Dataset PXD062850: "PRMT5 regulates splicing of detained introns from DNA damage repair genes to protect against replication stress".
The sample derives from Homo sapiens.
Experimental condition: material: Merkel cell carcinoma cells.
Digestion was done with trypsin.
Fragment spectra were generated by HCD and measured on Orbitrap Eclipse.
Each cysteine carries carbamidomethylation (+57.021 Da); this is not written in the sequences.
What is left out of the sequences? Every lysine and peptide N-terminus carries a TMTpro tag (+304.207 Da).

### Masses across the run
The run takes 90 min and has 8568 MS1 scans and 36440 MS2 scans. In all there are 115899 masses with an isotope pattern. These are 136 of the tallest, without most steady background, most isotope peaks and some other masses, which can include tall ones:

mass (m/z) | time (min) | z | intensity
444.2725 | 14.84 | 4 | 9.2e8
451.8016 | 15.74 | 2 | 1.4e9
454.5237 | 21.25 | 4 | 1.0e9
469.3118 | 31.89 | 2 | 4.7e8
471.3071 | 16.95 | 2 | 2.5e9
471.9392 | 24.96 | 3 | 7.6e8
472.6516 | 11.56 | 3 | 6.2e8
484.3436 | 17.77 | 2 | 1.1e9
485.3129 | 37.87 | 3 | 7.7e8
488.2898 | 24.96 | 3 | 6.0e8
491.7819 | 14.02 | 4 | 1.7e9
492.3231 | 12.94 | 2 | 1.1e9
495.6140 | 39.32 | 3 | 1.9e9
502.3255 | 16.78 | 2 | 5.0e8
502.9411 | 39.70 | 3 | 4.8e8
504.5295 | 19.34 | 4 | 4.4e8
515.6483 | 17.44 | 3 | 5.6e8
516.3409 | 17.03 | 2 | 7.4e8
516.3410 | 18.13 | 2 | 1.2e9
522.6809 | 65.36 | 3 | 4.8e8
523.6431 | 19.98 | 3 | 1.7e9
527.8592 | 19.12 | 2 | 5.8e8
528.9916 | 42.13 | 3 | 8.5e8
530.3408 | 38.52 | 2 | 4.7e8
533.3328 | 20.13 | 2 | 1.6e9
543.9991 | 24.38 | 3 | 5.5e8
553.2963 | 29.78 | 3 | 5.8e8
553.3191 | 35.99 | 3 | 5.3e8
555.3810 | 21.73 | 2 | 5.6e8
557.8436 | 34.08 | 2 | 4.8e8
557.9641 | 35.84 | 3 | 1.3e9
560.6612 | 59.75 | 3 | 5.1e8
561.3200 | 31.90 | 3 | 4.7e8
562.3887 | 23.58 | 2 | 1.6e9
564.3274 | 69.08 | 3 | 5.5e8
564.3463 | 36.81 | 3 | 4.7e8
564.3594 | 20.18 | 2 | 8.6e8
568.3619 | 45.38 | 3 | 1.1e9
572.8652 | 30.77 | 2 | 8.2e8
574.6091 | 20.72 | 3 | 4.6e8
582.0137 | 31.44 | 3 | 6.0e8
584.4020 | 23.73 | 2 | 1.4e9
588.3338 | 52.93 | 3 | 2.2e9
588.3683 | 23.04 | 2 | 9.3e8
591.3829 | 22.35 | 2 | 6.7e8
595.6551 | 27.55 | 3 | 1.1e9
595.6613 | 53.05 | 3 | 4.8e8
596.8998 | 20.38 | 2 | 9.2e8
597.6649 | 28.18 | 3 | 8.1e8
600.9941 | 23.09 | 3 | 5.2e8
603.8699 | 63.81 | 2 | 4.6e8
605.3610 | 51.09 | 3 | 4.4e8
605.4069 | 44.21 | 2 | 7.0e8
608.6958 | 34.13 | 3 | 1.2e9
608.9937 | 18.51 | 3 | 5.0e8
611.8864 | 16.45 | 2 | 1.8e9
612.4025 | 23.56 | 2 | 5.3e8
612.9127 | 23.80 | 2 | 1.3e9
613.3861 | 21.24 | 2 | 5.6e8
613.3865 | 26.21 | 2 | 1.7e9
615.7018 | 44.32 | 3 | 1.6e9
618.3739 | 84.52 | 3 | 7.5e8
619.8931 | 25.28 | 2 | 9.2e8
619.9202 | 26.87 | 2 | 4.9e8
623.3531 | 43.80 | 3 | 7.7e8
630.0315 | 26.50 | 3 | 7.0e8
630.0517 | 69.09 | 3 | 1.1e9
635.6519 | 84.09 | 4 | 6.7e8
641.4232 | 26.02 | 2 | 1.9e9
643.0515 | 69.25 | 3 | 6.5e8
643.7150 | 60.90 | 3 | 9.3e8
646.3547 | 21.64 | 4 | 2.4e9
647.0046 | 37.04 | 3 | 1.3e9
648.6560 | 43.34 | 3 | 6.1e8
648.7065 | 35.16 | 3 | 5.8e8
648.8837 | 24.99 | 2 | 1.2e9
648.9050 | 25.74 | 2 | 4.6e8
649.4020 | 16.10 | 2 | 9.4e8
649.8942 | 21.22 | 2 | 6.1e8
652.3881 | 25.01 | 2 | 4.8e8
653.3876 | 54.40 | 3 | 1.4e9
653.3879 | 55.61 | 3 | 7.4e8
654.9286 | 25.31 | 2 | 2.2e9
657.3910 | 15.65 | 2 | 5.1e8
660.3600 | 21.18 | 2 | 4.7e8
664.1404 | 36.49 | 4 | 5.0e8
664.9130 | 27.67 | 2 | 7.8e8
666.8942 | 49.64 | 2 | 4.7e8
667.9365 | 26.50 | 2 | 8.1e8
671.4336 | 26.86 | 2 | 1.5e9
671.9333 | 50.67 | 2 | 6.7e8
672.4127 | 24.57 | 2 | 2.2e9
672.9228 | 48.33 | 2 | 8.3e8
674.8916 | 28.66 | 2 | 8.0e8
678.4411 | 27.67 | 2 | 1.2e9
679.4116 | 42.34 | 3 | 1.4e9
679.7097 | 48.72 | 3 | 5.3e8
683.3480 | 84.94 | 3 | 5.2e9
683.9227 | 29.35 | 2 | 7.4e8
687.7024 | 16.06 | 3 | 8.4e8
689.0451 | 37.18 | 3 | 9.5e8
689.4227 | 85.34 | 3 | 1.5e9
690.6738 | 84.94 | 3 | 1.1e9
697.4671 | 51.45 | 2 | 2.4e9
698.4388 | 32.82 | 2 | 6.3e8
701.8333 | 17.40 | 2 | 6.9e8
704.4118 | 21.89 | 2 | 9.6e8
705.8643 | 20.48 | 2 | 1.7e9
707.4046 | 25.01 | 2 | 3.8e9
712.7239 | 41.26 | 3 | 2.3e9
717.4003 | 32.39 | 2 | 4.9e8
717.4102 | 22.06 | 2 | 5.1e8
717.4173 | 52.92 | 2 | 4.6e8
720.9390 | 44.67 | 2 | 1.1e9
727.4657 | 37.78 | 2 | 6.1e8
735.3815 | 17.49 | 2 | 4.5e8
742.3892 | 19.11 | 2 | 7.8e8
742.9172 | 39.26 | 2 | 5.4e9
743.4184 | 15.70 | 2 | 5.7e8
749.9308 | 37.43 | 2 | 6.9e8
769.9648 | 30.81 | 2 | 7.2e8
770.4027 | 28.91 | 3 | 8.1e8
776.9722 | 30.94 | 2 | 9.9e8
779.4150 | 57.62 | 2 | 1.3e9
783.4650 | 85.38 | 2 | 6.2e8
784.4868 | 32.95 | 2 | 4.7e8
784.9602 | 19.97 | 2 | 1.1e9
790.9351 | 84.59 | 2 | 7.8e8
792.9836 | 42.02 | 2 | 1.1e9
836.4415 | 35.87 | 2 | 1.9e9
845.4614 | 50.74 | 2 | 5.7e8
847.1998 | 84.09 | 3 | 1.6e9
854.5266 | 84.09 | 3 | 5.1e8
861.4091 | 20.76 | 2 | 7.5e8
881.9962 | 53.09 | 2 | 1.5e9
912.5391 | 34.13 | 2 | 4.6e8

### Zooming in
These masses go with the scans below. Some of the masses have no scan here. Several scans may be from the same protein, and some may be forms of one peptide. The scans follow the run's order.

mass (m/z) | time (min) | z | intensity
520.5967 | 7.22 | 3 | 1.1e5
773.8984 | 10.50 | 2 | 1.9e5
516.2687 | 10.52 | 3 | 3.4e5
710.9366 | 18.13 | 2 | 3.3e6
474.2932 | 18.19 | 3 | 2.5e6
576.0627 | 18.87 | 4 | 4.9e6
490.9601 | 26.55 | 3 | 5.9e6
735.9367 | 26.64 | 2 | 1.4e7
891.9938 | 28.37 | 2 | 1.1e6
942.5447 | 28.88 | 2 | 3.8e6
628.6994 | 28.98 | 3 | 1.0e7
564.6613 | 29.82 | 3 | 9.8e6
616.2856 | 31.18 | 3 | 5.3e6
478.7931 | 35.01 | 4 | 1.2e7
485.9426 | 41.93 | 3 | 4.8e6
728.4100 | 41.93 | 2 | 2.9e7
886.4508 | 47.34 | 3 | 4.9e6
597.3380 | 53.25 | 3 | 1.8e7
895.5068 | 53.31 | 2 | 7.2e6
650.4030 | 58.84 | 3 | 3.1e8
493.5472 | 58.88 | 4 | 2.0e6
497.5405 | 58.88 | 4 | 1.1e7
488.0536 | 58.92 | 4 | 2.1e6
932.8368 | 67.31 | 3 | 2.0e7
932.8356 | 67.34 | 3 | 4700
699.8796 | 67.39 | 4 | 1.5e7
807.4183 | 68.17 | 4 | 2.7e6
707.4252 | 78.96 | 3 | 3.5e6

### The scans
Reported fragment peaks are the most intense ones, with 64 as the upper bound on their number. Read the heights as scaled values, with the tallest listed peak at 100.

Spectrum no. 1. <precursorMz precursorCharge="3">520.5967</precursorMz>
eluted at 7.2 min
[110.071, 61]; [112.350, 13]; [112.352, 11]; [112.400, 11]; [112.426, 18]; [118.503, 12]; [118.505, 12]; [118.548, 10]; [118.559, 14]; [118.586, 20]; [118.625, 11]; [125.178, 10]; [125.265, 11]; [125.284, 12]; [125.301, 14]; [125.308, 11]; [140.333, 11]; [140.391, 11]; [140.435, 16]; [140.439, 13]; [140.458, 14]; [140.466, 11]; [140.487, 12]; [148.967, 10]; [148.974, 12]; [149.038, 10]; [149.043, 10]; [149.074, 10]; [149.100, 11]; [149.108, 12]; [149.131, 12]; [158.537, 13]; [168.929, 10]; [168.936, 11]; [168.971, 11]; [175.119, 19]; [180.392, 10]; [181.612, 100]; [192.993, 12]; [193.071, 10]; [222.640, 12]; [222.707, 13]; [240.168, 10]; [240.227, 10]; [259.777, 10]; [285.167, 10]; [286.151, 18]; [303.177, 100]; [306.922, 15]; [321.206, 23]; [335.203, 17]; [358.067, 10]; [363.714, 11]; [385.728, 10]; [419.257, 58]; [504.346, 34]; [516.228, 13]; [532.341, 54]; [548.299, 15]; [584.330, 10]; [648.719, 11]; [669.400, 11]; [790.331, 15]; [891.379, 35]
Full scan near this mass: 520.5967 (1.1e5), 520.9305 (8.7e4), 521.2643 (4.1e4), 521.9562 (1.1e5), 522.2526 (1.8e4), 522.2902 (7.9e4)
Ion assignments:
175.119	y(1) +R
303.177	y(2) +Q
790.331	y(6)
891.379	y(7) +T
419.257	b(1) +N
532.341	b(2) +I
669.400	b(3) +H
335.203	b(3)(2+)
385.728	b(4)(2+) +T
285.167	y(2)-H2O
286.151	y(2)-NH3
504.346	a(2)
110.071	imm(H)
Peptide: NIHTNEEDQR
ID confidence: secure, 98%
Other contenders: none in contention

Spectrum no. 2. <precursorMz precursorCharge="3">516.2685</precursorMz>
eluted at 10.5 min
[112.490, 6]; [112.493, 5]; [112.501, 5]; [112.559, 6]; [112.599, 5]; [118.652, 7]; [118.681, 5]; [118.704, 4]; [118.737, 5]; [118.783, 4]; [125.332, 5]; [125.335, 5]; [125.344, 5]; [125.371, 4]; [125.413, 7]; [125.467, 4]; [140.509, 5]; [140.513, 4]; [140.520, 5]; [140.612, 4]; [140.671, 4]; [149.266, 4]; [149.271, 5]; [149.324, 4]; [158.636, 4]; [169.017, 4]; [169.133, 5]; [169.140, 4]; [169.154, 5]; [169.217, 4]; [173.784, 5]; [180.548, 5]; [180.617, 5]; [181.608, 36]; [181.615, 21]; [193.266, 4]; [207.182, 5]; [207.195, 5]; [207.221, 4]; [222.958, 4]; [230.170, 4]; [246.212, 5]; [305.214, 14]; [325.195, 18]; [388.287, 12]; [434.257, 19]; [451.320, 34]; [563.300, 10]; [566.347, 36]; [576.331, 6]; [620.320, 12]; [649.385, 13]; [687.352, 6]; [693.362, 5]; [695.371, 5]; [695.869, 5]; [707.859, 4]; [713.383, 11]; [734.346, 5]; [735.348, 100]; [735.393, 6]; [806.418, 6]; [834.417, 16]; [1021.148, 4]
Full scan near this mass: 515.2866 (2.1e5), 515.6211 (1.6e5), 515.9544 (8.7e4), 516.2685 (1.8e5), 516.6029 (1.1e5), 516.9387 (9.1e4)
Ion assignments:
451.320	y(1) +K
566.347	y(2) +D
713.383	y(3) +M(ox)
434.257	b(1) +E
563.300	b(2) +E
620.320	b(3) +G
735.348	b(4) +D
834.417	b(5) +V
649.385	y(3)-CH4SO
695.371	y(3)-H2O
806.418	a(5)
305.214	whole tag
Peptide: EEGDVM(ox)DK
ID confidence: secure, 99%
Other contenders: none in contention

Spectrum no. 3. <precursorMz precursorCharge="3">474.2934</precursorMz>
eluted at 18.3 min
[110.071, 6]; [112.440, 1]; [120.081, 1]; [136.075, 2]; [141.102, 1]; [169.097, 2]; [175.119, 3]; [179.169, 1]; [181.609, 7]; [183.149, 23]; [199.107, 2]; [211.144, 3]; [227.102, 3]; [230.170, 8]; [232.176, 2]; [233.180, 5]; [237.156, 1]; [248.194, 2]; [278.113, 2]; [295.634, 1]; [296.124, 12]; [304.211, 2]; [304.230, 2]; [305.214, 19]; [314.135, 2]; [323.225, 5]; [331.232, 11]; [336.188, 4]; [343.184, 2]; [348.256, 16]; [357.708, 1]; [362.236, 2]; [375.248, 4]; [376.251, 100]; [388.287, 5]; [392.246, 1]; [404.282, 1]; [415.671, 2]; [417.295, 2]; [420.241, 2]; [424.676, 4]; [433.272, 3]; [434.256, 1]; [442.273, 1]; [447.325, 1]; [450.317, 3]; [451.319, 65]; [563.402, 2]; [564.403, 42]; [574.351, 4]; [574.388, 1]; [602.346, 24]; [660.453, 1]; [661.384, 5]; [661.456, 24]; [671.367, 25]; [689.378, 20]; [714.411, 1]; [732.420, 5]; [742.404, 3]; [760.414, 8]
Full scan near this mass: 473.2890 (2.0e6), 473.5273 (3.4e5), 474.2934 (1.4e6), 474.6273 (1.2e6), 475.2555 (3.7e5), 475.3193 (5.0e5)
Ion assignments:
451.319	y(1) +K
564.403	y(2) +L
661.456	y(3) +P
331.232	y(3)(2+)
376.251	b(1) +A
602.346	b(3) +PE
689.378	b(4) +S
760.414	b(5) +A
671.367	b(4)-H2O
742.404	b(5)-H2O
348.256	a(1)
574.351	a(3)
661.384	a(4)
732.420	a(5)
141.102	int AP-CO
169.097	int AP
183.149	int PL-CO
199.107	int PE-CO
211.144	int PL
227.102	int PE
296.124	int PES-H2O
314.135	int PES
305.214	whole tag
Peptide: APESAPLK
ID confidence: secure, 99%
Other contenders: none in contention

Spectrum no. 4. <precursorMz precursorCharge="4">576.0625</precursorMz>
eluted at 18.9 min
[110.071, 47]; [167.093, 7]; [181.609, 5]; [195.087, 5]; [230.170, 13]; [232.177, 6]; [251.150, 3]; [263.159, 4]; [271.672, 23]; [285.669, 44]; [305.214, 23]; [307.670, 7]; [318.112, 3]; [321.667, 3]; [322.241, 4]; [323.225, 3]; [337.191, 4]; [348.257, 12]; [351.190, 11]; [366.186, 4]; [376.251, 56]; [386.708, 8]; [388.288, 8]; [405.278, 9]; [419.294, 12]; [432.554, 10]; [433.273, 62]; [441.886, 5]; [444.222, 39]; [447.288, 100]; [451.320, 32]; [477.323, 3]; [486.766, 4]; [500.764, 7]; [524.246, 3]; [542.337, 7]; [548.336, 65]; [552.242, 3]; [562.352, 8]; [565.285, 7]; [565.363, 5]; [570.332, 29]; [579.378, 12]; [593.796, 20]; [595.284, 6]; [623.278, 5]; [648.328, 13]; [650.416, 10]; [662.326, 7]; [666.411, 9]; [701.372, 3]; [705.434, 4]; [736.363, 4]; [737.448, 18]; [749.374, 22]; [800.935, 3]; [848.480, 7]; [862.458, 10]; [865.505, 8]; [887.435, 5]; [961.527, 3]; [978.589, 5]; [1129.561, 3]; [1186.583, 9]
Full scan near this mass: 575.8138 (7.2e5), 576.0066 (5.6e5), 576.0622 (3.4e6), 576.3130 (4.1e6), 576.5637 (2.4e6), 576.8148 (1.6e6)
Ion assignments:
451.320	y(1) +K
579.378	y(2) +Q
650.416	y(3) +A
737.448	y(4) +S
865.505	y(5) +Q
978.589	y(6) +L
800.935	y(12)(2+)
433.273	b(1) +Q
570.332	b(2) +H
285.669	b(2)(2+)
701.372	b(3) +M
351.190	b(3)(2+)
386.708	b(4)(2+) +A
887.435	b(5) +D
444.222	b(5)(2+)
500.764	b(6)(2+) +L
1129.561	b(7) +E
565.285	b(7)(2+)
1186.583	b(8) +G
593.796	b(8)(2+)
662.326	b(9)(2+) +H
441.886	b(9)(3+)
562.352	y(2)-NH3
848.480	y(5)-NH3
405.278	a(1)
542.337	a(2)
167.093	int GH-CO
195.087	int GH
251.150	int HL
318.112	int MAD
110.071	imm(H)
305.214	whole tag
Peptide: QHMADLEGHLQSAQK
ID confidence: secure, 99%
Other contenders: none in contention

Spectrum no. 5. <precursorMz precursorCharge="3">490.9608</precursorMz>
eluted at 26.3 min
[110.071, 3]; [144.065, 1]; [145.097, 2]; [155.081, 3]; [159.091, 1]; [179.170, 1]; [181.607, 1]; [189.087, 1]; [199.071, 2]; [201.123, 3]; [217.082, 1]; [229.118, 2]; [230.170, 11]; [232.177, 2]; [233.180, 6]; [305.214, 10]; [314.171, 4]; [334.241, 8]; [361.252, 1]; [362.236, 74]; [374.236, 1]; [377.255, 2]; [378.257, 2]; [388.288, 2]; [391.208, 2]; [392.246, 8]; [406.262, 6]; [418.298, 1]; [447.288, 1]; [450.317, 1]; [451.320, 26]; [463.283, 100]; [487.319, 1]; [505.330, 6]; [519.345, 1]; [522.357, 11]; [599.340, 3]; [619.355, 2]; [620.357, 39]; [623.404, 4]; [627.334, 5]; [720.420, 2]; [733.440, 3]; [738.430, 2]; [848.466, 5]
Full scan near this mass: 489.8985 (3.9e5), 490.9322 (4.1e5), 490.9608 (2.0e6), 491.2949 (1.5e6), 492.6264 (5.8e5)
Ion assignments:
451.320	y(1) +K
522.357	y(2) +A
623.404	y(3) +T
738.430	y(4) +D
392.246	b(1) +S
505.330	b(2) +L
620.357	b(3) +D
733.440	b(4) +I
848.466	b(5) +D
720.420	y(4)-H2O
487.319	b(2)-H2O
305.214	whole tag
Peptide: SLDIDTAK
ID confidence: secure, 99%
Other contenders: none in contention

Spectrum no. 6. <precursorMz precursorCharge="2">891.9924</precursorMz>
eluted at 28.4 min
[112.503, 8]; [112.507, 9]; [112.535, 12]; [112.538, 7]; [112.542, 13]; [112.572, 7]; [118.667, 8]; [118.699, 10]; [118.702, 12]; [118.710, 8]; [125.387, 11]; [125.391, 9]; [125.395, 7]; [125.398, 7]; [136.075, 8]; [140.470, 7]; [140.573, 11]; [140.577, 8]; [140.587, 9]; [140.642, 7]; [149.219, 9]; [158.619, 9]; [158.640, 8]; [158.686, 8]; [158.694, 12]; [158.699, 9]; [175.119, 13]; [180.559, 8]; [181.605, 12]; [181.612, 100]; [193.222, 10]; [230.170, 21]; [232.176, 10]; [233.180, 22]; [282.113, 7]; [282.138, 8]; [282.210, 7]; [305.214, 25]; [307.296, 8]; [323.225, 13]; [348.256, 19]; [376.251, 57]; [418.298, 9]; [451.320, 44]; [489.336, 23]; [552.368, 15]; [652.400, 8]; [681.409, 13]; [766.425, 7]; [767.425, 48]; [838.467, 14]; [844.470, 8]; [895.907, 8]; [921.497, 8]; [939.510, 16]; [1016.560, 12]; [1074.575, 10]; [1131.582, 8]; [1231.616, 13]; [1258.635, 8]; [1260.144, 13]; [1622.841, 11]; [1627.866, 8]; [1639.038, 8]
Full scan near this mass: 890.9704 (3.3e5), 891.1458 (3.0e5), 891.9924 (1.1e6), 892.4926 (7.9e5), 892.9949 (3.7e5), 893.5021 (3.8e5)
Ion assignments:
451.320	y(1) +K
552.368	y(2) +T
681.409	y(3) +E
844.470	y(4) +Y
1016.560	y(6) +AT
1131.582	y(7) +D
376.251	b(1) +A
489.336	b(2) +L
652.400	b(3) +Y
767.425	b(4) +D
838.467	b(5) +A
939.510	b(6) +T
1231.616	b(8) +YE
921.497	b(6)-H2O
348.256	a(1)
136.075	imm(Y)
305.214	whole tag
Peptide: ALYDATYETK
ID confidence: secure, 99%
Other contenders: none in contention

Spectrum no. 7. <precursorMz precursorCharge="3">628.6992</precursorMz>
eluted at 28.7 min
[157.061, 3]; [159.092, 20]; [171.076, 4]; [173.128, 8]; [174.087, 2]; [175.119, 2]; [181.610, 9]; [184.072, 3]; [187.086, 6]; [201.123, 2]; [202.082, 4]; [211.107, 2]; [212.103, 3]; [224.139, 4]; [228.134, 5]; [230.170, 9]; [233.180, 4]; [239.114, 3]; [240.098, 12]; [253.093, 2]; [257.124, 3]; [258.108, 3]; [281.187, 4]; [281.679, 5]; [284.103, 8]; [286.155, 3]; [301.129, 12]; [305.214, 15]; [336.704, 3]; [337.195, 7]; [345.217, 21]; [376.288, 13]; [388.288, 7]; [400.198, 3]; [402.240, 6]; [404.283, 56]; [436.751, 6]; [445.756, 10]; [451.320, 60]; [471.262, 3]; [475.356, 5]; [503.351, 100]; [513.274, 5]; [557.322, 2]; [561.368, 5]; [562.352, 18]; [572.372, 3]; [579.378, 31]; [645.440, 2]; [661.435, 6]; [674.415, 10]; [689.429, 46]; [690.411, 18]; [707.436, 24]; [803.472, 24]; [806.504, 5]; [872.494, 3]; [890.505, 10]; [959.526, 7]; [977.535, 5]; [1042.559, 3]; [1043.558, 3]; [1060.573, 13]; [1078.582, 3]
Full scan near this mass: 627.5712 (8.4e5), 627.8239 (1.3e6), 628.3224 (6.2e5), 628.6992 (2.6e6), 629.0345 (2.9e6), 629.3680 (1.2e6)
Ion assignments:
451.320	y(1) +K
579.378	y(2) +Q
707.436	y(3) +Q
806.504	y(4) +V
404.283	b(1) +V
503.351	b(2) +V
689.429	b(3) +W
803.472	b(4) +N
890.505	b(5) +S
977.535	b(6) +S
1078.582	b(7) +T
561.368	y(2)-H2O
562.352	y(2)-NH3
281.679	y(2)-NH3(2+)
690.411	y(3)-NH3
872.494	b(5)-H2O
959.526	b(6)-H2O
1060.573	b(7)-H2O
376.288	a(1)
475.356	a(2)
661.435	a(3)
173.128	int TV-CO
174.087	int NS-CO
184.072	int NS-H2O
201.123	int TV
202.082	int NS
228.134	int VQ
257.124	int QQ
286.155	int VW
301.129	int WN
400.198	int VWN
159.092	imm(W)
305.214	whole tag
Peptide: VVWNSSTVQQK
ID confidence: secure, 99%
Other contenders: none in contention

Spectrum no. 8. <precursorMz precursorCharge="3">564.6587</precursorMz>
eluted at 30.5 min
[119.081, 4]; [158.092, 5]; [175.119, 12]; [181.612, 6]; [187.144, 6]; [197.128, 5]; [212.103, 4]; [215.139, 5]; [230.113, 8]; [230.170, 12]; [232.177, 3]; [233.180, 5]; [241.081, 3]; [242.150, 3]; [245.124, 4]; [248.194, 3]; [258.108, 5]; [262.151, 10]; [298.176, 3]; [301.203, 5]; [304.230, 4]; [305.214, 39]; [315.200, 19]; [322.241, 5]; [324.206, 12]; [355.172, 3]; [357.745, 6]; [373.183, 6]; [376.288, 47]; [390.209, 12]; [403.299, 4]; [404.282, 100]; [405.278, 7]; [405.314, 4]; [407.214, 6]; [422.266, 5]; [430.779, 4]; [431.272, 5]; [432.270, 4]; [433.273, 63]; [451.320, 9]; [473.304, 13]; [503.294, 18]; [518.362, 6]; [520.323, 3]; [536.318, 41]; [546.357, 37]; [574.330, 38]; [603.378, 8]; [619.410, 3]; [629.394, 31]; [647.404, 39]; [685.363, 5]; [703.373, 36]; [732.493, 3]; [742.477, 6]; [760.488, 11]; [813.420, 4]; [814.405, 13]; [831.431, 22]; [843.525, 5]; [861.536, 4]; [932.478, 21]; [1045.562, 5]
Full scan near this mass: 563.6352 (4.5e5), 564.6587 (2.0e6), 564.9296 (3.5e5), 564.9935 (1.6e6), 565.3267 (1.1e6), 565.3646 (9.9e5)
Ion assignments:
175.119	y(1) +R
262.151	y(2) +S
390.209	y(3) +Q
503.294	y(4) +L
574.330	y(5) +A
703.373	y(6) +E
831.431	y(7) +Q
932.478	y(8) +T
1045.562	y(9) +L
433.273	b(1) +Q
546.357	b(2) +L
647.404	b(3) +T
760.488	b(4) +L
861.536	b(5) +T
158.092	y(1)-NH3
245.124	y(2)-NH3
373.183	y(3)-NH3
685.363	y(6)-H2O
813.420	y(7)-H2O
814.405	y(7)-NH3
407.214	y(7)-H2O(2+)
629.394	b(3)-H2O
742.477	b(4)-H2O
843.525	b(5)-H2O
405.278	a(1)
518.362	a(2)
619.410	a(3)
732.493	a(4)
187.144	int LT-CO
197.128	int LT-H2O
212.103	int TQ-H2O
215.139	int LT
230.113	int TQ
242.150	int LQ
258.108	int QE
305.214	whole tag
Peptide: QLTLTQEALQSR
ID confidence: secure, 99%
Other contenders: none in contention

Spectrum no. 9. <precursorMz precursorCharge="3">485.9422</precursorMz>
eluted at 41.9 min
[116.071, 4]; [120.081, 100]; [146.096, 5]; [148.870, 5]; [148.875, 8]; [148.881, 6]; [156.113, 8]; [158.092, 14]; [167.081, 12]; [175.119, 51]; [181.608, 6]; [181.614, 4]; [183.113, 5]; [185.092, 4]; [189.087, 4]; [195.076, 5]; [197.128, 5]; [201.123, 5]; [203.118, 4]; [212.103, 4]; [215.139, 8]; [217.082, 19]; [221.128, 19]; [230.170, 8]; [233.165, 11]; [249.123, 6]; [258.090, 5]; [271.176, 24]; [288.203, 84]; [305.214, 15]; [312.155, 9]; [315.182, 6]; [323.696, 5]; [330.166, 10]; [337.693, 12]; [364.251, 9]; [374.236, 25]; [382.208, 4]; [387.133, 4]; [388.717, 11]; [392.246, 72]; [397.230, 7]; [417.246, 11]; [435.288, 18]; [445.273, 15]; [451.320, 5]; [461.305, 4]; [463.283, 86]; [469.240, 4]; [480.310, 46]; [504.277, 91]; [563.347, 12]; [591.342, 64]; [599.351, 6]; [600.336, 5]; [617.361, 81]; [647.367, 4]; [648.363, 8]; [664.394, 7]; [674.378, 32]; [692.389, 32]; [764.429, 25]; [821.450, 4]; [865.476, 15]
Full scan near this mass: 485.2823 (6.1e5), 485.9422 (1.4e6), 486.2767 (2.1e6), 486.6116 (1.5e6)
Ion assignments:
175.119	y(1) +R
288.203	y(2) +I
417.246	y(3) +E
504.277	y(4) +S
617.361	y(5) +L
764.429	y(6) +F
865.476	y(7) +T
392.246	b(1) +S
463.283	b(2) +A
591.342	b(3) +Q
692.389	b(4) +T
158.092	y(1)-NH3
271.176	y(2)-NH3
599.351	y(5)-H2O
600.336	y(5)-NH3
445.273	b(2)-H2O
674.378	b(4)-H2O
821.450	b(5)-H2O
364.251	a(1)
435.288	a(2)
563.347	a(3)
664.394	a(4)
183.113	int LS-H2O
189.087	int SE-CO
201.123	int LS
217.082	int SE
221.128	int TF-CO
249.123	int TF
312.155	int LSE-H2O
330.166	int LSE
120.081	imm(F)
305.214	whole tag
Peptide: SAQTFLSEIR
ID confidence: secure, 99%
Other contenders: none in contention

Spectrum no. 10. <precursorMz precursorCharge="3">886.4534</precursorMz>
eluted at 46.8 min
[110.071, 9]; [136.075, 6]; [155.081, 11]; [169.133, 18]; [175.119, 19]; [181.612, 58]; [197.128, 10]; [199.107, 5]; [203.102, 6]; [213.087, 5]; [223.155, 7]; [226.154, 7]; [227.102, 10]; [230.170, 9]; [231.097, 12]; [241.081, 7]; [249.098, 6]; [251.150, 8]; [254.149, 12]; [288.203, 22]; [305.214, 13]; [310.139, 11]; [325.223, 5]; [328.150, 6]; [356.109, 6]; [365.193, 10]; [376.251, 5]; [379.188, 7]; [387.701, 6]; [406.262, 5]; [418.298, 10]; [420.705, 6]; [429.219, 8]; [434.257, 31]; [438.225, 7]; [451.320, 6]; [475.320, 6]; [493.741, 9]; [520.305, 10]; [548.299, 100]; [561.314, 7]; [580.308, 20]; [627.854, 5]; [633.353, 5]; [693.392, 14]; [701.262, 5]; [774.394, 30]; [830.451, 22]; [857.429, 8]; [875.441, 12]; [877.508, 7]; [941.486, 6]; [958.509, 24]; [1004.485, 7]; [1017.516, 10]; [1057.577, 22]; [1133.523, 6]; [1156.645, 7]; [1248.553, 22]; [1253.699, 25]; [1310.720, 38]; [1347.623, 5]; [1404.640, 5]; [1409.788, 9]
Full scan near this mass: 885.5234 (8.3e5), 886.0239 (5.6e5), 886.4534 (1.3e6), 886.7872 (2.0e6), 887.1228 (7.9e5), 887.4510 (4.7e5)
Ion assignments:
175.119	y(1) +R
288.203	y(2) +L
580.308	y(4) +YE
693.392	y(5) +I
830.451	y(6) +H
958.509	y(7) +Q
1057.577	y(8) +V
1156.645	y(9) +V
1253.699	y(10) +P
1310.720	y(11) +G
1409.788	y(12) +V
434.257	b(1) +E
548.299	b(2) +N
774.394	b(4) +PE
875.441	b(5) +T
1004.485	b(6) +E
1133.523	b(7) +E
1248.553	b(8) +D
1347.623	b(9) +V
1404.640	b(10) +G
941.486	y(7)-NH3
857.429	b(5)-H2O
406.262	a(1)
520.305	a(2)
155.081	int GP
169.133	int PV-CO
197.128	int PV
199.107	int PE-CO
203.102	int ET-CO
213.087	int ET-H2O
223.155	int HI-CO
227.102	int PE
231.097	int ET
251.150	int HI
254.149	int VGP
310.139	int PET-H2O
328.150	int PET
365.193	int VQH
561.314	int PVVQH
701.262	int PETEED
110.071	imm(H)
136.075	imm(Y)
305.214	whole tag
Peptide: ENPETEEDVGPVVQHIYELR
ID confidence: secure, 99%
Other contenders: none in contention

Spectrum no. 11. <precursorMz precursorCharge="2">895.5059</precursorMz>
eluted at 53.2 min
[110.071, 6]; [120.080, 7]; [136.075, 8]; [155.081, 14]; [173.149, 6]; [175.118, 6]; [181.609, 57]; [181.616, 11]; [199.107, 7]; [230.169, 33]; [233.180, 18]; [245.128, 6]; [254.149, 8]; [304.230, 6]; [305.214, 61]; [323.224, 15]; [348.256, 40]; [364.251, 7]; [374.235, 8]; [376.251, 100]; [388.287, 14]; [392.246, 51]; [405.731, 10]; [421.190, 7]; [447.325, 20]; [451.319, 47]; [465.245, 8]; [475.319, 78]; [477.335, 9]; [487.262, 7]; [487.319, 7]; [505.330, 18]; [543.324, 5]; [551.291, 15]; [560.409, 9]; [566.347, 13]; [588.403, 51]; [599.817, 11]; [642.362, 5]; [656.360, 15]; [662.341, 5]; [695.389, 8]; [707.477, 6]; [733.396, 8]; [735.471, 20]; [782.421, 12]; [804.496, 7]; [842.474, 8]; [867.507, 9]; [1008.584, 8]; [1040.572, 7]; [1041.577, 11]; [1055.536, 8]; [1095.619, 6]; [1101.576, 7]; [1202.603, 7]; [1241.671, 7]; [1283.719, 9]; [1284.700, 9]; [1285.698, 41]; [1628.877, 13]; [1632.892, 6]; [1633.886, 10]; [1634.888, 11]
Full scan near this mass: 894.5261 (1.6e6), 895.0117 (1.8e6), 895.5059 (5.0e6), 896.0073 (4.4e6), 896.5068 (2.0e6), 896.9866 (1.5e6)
Ion assignments:
451.319	y(1) +K
566.347	y(2) +D
695.389	y(3) +E
782.421	y(4) +S
1055.536	y(6) +CL
1202.603	y(7) +F
376.251	b(1) +A
475.319	b(2) +V
588.403	b(3) +L
735.471	b(4) +F
1008.584	b(6) +CL
1095.619	b(7) +S
348.256	a(1)
447.325	a(2)
560.409	a(3)
707.477	a(4)
421.190	int LFC
120.080	imm(F)
305.214	whole tag
Peptide: AVLFCLSEDK
ID confidence: secure, 99%
Other contenders: none in contention

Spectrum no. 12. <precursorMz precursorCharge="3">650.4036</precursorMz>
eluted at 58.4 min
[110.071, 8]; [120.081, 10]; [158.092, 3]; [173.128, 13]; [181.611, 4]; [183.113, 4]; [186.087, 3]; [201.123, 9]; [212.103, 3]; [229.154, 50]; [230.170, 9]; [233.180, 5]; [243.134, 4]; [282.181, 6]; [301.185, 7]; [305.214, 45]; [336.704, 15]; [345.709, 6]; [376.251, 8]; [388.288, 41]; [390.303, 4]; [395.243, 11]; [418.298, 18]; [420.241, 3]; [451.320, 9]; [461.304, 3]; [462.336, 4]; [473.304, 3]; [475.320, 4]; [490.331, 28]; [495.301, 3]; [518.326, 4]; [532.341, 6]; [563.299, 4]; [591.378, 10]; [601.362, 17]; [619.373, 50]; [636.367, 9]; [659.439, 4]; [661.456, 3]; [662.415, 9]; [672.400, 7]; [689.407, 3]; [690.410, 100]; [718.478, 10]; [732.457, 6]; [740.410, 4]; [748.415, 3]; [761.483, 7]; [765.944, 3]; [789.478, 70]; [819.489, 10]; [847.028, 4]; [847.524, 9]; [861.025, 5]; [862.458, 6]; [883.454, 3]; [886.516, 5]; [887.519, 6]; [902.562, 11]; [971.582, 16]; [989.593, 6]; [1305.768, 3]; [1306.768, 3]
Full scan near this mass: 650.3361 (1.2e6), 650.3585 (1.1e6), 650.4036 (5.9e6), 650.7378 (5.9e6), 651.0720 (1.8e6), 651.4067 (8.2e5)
Ion assignments:
229.154	y(2) +PL
661.456	y(3) +K
718.478	y(4) +G
847.524	y(5) +E
418.298	b(1) +L
475.320	b(2) +G
532.341	b(3) +G
619.373	b(4) +S
690.410	b(5) +A
789.478	b(6) +V
902.562	b(7) +I
989.593	b(8) +S
861.025	b(12)(2+)
601.362	b(4)-H2O
672.400	b(5)-H2O
971.582	b(8)-H2O
390.303	a(1)
591.378	a(4)
662.415	a(5)
761.483	a(6)
173.128	int IS-CO
183.113	int IS-H2O
201.123	int IS
243.134	int LE
462.336	int GK-CO
490.331	int GK
732.457	int LEGK
305.214	whole tag
Peptide: LGGSAVISLEGKPL
ID confidence: secure, 99%
Other contenders: none in contention

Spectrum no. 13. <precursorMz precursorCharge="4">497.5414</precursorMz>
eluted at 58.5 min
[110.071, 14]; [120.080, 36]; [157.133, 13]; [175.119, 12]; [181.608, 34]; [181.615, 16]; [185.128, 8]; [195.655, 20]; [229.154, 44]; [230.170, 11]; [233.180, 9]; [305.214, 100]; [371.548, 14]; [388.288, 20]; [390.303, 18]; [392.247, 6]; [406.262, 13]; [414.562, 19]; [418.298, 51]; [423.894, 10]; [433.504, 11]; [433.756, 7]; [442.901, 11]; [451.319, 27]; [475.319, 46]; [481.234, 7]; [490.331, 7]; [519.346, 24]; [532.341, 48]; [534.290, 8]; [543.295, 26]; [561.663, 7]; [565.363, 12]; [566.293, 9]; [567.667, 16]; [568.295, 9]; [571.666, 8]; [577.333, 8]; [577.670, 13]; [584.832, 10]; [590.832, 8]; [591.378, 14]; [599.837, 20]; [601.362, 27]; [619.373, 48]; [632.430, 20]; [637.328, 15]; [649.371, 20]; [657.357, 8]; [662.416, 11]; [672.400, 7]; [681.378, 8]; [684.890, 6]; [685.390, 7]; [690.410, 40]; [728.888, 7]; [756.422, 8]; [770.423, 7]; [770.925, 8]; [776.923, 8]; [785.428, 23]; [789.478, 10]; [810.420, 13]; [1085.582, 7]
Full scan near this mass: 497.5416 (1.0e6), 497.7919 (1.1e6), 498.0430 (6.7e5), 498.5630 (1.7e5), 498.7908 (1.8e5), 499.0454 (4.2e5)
Relative to scan 12, this peptide measures about 37.95 Da heavier. Shared peaks include that scan's b(1), b(2), b(3), b(4), b(5), b(6) and y(2).
Ion assignments:
229.154	y(2) +PL
1085.582	y(7)
543.295	y(7)(2+)
599.837	y(8)(2+) +I
649.371	y(9)(2+) +V
684.890	y(10)(2+) +A
785.428	y(13)(2+) +GGS
418.298	b(1) +L
475.319	b(2) +G
532.341	b(3) +G
619.373	b(4) +S
690.410	b(5) +A
789.478	b(6) +V
534.290	y(7)-H2O(2+)
590.832	y(8)-H2O(2+)
601.362	b(4)-H2O
672.400	b(5)-H2O
390.303	a(1)
591.378	a(4)
662.416	a(5)
490.331	int GK
305.214	whole tag
685.390	y(10)(2+) isotope
Peptide: LGGSAVISLEGKPL, carrying a calcium ion in place of two protons (+37.947 Da) at an undetermined site
ID confidence: probable, 90%
Other contenders: none in contention

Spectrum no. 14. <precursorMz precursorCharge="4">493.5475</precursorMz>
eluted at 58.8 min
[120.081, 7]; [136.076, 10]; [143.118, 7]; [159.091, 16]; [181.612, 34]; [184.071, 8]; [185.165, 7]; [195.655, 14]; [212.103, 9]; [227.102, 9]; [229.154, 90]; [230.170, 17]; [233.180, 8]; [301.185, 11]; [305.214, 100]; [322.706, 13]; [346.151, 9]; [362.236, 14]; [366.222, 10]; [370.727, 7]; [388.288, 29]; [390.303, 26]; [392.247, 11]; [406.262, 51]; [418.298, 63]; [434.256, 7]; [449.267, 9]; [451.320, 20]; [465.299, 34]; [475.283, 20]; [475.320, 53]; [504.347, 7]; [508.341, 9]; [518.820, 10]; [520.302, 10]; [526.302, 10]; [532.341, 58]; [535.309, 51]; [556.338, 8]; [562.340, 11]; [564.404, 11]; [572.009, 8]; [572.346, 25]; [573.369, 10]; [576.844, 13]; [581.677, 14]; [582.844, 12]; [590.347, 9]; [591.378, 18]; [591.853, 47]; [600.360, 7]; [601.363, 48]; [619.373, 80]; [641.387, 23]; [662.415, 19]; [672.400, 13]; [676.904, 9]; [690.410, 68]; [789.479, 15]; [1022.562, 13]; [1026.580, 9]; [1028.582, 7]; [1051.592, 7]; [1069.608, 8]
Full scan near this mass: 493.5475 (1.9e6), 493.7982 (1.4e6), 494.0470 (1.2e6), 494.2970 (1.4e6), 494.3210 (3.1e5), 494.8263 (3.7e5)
Against scan 12, the neutral mass is about 21.97 Da heavier. Recurring here: scan 12's b(1), b(2), b(3), b(4), b(5), b(6) and y(2).
Ion assignments:
229.154	y(2) +PL
535.309	y(7)(2+)
591.853	y(8)(2+) +I
641.387	y(9)(2+) +V
676.904	y(10)(2+) +A
418.298	b(1) +L
475.320	b(2) +G
532.341	b(3) +G
619.373	b(4) +S
690.410	b(5) +A
789.479	b(6) +V
526.302	y(7)-H2O(2+)
582.844	y(8)-H2O(2+)
601.363	b(4)-H2O
672.400	b(5)-H2O
390.303	a(1)
504.347	a(3)
591.378	a(4)
662.415	a(5)
305.214	whole tag
Peptide: LGGSAVISLEGKPL with a sodium ion in place of a proton (+21.982 Da) (unlocalised)
ID confidence: probable, 90%
Other contenders: none in contention

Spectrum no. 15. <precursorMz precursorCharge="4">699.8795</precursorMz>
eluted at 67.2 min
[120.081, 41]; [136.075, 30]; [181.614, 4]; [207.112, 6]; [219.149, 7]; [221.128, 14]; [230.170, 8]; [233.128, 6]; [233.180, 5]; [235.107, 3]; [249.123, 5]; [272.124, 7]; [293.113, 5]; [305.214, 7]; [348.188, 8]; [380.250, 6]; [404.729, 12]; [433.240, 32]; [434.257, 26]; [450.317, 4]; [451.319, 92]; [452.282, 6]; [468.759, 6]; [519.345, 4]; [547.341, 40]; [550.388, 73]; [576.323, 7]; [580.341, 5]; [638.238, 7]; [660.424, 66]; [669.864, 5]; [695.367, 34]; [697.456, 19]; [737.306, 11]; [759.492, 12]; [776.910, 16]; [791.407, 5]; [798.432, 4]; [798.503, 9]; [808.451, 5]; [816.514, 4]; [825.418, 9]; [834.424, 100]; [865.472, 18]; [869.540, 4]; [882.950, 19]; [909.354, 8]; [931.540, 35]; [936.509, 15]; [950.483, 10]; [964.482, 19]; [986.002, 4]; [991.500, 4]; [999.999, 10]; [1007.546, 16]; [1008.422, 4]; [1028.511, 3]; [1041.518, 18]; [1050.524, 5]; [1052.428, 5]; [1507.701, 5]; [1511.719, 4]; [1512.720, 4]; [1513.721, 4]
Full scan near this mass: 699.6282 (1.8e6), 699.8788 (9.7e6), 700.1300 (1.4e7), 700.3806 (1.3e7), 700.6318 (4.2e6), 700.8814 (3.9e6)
Ion assignments:
451.319	y(1) +K
550.388	y(2) +V
697.456	y(3) +F
798.503	y(4) +T
869.540	y(5) +A
791.407	y(11)(2+)
434.257	b(1) +E
547.341	b(2) +I
660.424	b(3) +L
759.492	b(4) +V
816.514	b(5) +G
931.540	b(6) +D
519.345	a(2)
207.112	int YA-CO
221.128	int TF-CO
235.107	int YA
249.123	int TF
272.124	int VGD
120.081	imm(F)
136.075	imm(Y)
305.214	whole tag
Peptide: EILVGDVGQTVDDPYATFVK plus a sodium ion in place of a proton (+21.982 Da), site not determined
ID confidence: probable, 90%
Other contenders: none in contention

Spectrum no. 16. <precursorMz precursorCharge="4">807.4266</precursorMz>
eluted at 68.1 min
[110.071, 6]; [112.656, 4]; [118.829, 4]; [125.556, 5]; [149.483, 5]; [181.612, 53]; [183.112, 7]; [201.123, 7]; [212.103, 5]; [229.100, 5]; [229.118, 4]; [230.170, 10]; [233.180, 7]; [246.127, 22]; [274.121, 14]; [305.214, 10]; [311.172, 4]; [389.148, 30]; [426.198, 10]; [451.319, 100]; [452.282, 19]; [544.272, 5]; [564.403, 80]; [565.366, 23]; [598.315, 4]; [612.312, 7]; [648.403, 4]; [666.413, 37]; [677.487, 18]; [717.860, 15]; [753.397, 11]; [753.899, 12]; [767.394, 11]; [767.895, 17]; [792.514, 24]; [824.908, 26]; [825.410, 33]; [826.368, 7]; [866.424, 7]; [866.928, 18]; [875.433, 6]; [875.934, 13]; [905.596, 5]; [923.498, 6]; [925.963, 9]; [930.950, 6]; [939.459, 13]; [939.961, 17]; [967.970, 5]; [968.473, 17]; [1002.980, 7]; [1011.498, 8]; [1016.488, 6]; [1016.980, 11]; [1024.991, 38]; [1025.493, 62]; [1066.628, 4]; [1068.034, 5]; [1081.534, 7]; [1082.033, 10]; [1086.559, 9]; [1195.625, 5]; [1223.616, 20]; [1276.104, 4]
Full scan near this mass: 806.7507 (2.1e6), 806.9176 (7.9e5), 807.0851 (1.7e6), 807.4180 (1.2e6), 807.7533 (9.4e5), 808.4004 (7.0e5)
Ion assignments:
451.319	y(1) +K
564.403	y(2) +L
677.487	y(3) +I
792.514	y(4) +D
905.596	y(5) +L
452.282	b(1) +F
565.366	b(2) +L
666.413	b(3) +T
923.498	b(5) +PC
1086.559	b(6) +Y
1223.616	b(7) +H
612.312	b(7)(2+)
717.860	b(9)(2+) +PN
767.394	b(10)(2+) +V
824.908	b(11)(2+) +D
875.433	b(12)(2+) +T
939.459	b(13)(2+) +Q
967.970	b(14)(2+) +G
1024.991	b(15)(2+) +N
1081.534	b(16)(2+) +I
648.403	b(3)-H2O
866.424	b(12)-H2O(2+)
930.950	b(13)-NH3(2+)
1016.488	b(15)-NH3(2+)
1195.625	a(7)
201.123	int LD-CO
212.103	int PN
229.118	int LD
246.127	int IC-CO
274.121	int IC
311.172	int PNV
389.148	int CLD
426.198	int PNVD
110.071	imm(H)
305.214	whole tag
767.895	b(10)(2+) isotope
825.410	b(11)(2+) isotope
939.961	b(13)(2+) isotope
1025.493	b(15)(2+) isotope
1082.033	b(16)(2+) isotope
Peptide: FLTPCYHPNVDTQGNICLDILK
ID confidence: secure, 99%
Other contenders: none in contention

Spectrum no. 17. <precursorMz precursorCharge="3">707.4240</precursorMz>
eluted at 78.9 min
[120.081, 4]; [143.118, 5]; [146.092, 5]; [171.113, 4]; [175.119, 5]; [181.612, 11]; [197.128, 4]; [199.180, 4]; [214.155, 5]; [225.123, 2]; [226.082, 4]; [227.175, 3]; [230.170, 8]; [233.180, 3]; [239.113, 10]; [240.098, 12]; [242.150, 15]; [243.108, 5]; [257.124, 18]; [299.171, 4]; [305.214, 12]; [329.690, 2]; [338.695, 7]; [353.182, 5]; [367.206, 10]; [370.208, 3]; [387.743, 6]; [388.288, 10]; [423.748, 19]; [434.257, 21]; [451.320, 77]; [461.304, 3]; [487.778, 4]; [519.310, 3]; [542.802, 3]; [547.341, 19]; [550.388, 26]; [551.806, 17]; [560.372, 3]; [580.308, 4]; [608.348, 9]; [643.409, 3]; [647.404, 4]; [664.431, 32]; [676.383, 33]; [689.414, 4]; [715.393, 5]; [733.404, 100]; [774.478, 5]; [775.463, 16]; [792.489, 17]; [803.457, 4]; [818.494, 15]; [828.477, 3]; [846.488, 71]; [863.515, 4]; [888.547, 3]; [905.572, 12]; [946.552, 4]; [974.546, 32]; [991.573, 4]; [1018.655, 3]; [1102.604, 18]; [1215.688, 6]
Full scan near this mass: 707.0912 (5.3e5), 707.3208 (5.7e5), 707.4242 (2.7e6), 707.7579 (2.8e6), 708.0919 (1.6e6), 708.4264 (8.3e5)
Ion assignments:
451.320	y(1) +K
550.388	y(2) +V
664.431	y(3) +N
792.489	y(4) +Q
905.572	y(5) +L
1018.655	y(6) +L
434.257	b(1) +E
547.341	b(2) +L
676.383	b(3) +E
733.404	b(4) +G
846.488	b(5) +L
974.546	b(6) +Q
1102.604	b(7) +Q
1215.688	b(8) +L
647.404	y(3)-NH3
774.478	y(4)-H2O
775.463	y(4)-NH3
888.547	y(5)-NH3
715.393	b(4)-H2O
828.477	b(5)-H2O
818.494	a(5)
946.552	a(6)
143.118	int GL-CO
171.113	int GL
199.180	int LL-CO
214.155	int LQ-CO
227.175	int LL
242.150	int LQ
243.108	int QN
257.124	int QQ
299.171	int GLQ
370.208	int LQQ
305.214	whole tag
Peptide: ELEGLQQLLQNVK
ID confidence: secure, 99%
Other contenders: none in contention

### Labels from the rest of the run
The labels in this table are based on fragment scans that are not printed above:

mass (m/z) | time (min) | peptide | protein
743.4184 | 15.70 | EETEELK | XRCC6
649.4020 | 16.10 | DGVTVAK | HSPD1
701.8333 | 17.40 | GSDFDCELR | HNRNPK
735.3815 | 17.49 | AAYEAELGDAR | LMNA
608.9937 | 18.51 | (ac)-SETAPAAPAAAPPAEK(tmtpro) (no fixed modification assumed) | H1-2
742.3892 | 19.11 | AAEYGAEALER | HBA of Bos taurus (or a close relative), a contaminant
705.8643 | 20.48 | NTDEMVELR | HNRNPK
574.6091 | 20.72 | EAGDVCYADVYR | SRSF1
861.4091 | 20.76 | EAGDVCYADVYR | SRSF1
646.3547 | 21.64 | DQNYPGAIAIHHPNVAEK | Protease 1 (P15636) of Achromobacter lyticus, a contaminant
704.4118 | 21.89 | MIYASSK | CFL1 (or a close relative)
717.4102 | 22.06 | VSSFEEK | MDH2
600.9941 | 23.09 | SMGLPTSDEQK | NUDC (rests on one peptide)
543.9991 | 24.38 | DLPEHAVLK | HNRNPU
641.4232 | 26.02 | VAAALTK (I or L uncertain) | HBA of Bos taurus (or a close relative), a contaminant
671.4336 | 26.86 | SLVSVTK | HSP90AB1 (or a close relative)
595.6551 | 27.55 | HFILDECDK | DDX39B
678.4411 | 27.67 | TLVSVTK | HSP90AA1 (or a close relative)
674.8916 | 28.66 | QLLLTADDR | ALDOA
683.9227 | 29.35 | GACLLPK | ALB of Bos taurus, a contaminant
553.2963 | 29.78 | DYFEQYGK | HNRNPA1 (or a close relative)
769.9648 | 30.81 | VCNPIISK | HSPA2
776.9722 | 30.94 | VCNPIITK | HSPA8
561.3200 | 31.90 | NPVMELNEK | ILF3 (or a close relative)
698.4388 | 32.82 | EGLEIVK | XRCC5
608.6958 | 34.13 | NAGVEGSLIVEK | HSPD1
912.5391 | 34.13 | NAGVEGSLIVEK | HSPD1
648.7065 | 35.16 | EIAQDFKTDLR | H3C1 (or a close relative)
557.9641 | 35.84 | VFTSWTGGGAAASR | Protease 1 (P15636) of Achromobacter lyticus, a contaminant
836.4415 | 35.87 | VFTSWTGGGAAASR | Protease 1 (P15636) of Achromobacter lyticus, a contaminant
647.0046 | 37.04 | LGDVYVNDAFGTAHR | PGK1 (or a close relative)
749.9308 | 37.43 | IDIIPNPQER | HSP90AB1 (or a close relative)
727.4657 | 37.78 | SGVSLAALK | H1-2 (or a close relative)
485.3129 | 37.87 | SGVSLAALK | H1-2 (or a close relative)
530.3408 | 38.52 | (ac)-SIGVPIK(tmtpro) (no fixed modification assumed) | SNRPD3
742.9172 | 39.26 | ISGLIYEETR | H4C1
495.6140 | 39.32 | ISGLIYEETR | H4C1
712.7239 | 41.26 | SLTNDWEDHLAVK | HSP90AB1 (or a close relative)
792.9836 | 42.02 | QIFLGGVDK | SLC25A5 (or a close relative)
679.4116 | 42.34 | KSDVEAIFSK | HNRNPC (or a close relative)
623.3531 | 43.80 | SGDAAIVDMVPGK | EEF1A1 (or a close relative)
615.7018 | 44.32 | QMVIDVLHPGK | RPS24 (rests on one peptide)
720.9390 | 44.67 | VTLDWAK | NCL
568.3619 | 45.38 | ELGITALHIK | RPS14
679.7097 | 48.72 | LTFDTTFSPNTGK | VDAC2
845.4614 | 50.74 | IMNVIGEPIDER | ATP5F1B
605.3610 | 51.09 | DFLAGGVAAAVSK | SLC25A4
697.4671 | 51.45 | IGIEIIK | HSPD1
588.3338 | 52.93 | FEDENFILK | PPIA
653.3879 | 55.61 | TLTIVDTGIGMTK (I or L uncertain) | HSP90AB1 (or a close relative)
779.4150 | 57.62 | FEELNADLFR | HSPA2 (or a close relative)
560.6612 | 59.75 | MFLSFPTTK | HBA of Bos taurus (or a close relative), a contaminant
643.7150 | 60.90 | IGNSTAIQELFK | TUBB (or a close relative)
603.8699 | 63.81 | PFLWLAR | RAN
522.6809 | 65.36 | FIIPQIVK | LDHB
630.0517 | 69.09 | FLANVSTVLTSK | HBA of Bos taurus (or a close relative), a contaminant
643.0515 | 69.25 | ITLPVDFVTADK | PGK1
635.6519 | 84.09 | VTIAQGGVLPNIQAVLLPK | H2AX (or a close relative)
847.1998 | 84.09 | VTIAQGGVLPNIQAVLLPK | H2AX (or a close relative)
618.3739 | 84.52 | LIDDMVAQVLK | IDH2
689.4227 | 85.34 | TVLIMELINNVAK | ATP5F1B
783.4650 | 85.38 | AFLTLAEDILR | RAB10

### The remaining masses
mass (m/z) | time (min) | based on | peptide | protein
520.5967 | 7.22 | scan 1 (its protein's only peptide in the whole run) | NIHTNEEDQR | ERICH5 (rests on one peptide)
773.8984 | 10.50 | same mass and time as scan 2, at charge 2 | EEGDVM(ox)DK | PUM1
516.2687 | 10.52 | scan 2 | EEGDVM(ox)DK | PUM1
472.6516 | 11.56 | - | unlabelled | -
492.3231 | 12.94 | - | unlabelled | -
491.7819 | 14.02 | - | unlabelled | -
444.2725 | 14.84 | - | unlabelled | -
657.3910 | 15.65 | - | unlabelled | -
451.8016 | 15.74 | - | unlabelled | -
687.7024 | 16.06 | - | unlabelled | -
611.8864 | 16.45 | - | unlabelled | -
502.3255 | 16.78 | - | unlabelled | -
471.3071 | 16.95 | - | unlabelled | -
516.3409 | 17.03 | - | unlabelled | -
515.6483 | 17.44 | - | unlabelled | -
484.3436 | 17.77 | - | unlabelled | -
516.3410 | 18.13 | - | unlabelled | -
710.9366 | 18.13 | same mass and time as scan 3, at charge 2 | APESAPLK | CFL1 (or a close relative)
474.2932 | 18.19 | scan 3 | APESAPLK | CFL1 (or a close relative)
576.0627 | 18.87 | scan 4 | QHMADLEGHLQSAQK | GOLGA3
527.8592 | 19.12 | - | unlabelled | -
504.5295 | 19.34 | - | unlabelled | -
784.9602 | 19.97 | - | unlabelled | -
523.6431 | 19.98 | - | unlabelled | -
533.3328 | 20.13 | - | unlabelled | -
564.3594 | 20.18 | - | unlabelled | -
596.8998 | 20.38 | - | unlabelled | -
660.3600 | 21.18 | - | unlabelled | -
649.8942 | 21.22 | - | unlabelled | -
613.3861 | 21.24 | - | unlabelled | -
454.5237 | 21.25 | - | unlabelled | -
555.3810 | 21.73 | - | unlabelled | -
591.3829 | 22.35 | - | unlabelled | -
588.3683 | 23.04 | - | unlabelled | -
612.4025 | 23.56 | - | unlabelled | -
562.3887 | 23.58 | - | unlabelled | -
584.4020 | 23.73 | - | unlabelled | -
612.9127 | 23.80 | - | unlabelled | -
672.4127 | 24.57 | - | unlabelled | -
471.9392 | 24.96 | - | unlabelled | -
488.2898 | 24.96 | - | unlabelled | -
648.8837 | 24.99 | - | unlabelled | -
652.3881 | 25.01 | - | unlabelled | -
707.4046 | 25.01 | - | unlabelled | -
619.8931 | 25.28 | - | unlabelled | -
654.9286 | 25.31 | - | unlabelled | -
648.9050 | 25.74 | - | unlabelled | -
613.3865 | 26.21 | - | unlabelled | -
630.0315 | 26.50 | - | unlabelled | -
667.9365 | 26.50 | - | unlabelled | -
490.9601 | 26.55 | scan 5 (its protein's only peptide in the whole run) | SLDIDTAK | DCUN1D5 (rests on one peptide)
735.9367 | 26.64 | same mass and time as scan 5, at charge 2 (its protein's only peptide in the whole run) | SLDIDTAK | DCUN1D5 (rests on one peptide)
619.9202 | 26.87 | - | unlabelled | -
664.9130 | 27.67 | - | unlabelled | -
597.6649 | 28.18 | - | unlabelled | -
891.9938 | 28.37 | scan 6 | ALYDATYETK | CFL1 (or a close relative)
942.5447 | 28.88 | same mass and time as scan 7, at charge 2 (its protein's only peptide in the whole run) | VVWNSSTVQQK | a variant or close relative of ZMYND8 (rests on one peptide)
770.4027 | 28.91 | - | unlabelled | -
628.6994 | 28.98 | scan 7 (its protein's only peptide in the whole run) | VVWNSSTVQQK | a variant or close relative of ZMYND8 (rests on one peptide)
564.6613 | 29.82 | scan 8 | QLTLTQEALQSR | GOLGA3
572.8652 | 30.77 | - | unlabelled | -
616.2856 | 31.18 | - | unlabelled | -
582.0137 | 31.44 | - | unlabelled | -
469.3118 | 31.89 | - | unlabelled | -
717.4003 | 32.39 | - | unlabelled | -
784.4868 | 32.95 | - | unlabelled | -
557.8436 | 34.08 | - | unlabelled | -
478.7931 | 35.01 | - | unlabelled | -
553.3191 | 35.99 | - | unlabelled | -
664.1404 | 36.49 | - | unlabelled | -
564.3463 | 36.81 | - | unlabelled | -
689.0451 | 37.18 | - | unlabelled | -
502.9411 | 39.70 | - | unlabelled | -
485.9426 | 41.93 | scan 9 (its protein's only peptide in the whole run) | SAQTFLSEIR | SSBP2 (or a close relative) (rests on one peptide)
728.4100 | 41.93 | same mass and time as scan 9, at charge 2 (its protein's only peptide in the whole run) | SAQTFLSEIR | SSBP2 (or a close relative) (rests on one peptide)
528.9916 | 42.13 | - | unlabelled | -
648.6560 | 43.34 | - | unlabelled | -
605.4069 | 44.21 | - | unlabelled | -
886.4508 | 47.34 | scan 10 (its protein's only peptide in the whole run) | ENPETEEDVGPVVQHIYELR | ITGAV (rests on one peptide)
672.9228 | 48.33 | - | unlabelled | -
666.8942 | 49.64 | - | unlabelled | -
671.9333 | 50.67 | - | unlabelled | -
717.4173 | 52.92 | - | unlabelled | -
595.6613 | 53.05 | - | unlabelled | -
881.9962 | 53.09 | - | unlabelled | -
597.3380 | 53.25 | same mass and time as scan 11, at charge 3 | AVLFCLSEDK | CFL1
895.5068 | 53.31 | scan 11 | AVLFCLSEDK | CFL1
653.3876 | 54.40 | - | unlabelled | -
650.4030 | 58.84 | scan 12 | LGGSAVISLEGKPL | CFL1
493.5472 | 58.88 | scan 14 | LGGSAVISLEGKPL plus a sodium ion in place of a proton (+21.982 Da), site not determined | CFL1
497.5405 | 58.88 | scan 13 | LGGSAVISLEGKPL and a calcium ion in place of two protons (+37.947 Da), position not fixed by the fragments | CFL1
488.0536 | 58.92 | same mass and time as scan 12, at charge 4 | LGGSAVISLEGKPL | CFL1
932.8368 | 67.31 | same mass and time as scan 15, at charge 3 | EILVGDVGQTVDDPYATFVK, carrying a sodium ion in place of a proton (+21.982 Da) at an undetermined site | CFL1
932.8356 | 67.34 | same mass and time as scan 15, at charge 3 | EILVGDVGQTVDDPYATFVK, carrying a sodium ion in place of a proton (+21.982 Da) at an undetermined site | CFL1
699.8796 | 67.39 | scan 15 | EILVGDVGQTVDDPYATFVK with a sodium ion in place of a proton (+21.982 Da); the site is not settled | CFL1
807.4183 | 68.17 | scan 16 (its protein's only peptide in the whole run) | FLTPCYHPNVDTQGNICLDILK | UBE2C (rests on one peptide)
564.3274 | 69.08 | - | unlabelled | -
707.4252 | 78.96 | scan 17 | ELEGLQQLLQNVK | GOLGA3
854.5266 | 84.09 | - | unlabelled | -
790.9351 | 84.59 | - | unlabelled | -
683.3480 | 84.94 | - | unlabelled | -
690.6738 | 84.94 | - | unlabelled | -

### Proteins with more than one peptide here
- Scans 3, 6, 11, 12, 13, 14 and 15: 5 peptides of Cofilin-1 (CFL1, P23528). These scans cover residues 35-44, 54-73, 83-92, 105-112 and 153-166 of its 166 residues. 2 of the peptides could also come from a close relative.
- Scans 4, 8 and 17: 3 peptides of Golgin subfamily A member 3 (GOLGA3, Q08378). These scans cover residues 725-736, 913-927 and 1317-1329 of its 1498 residues.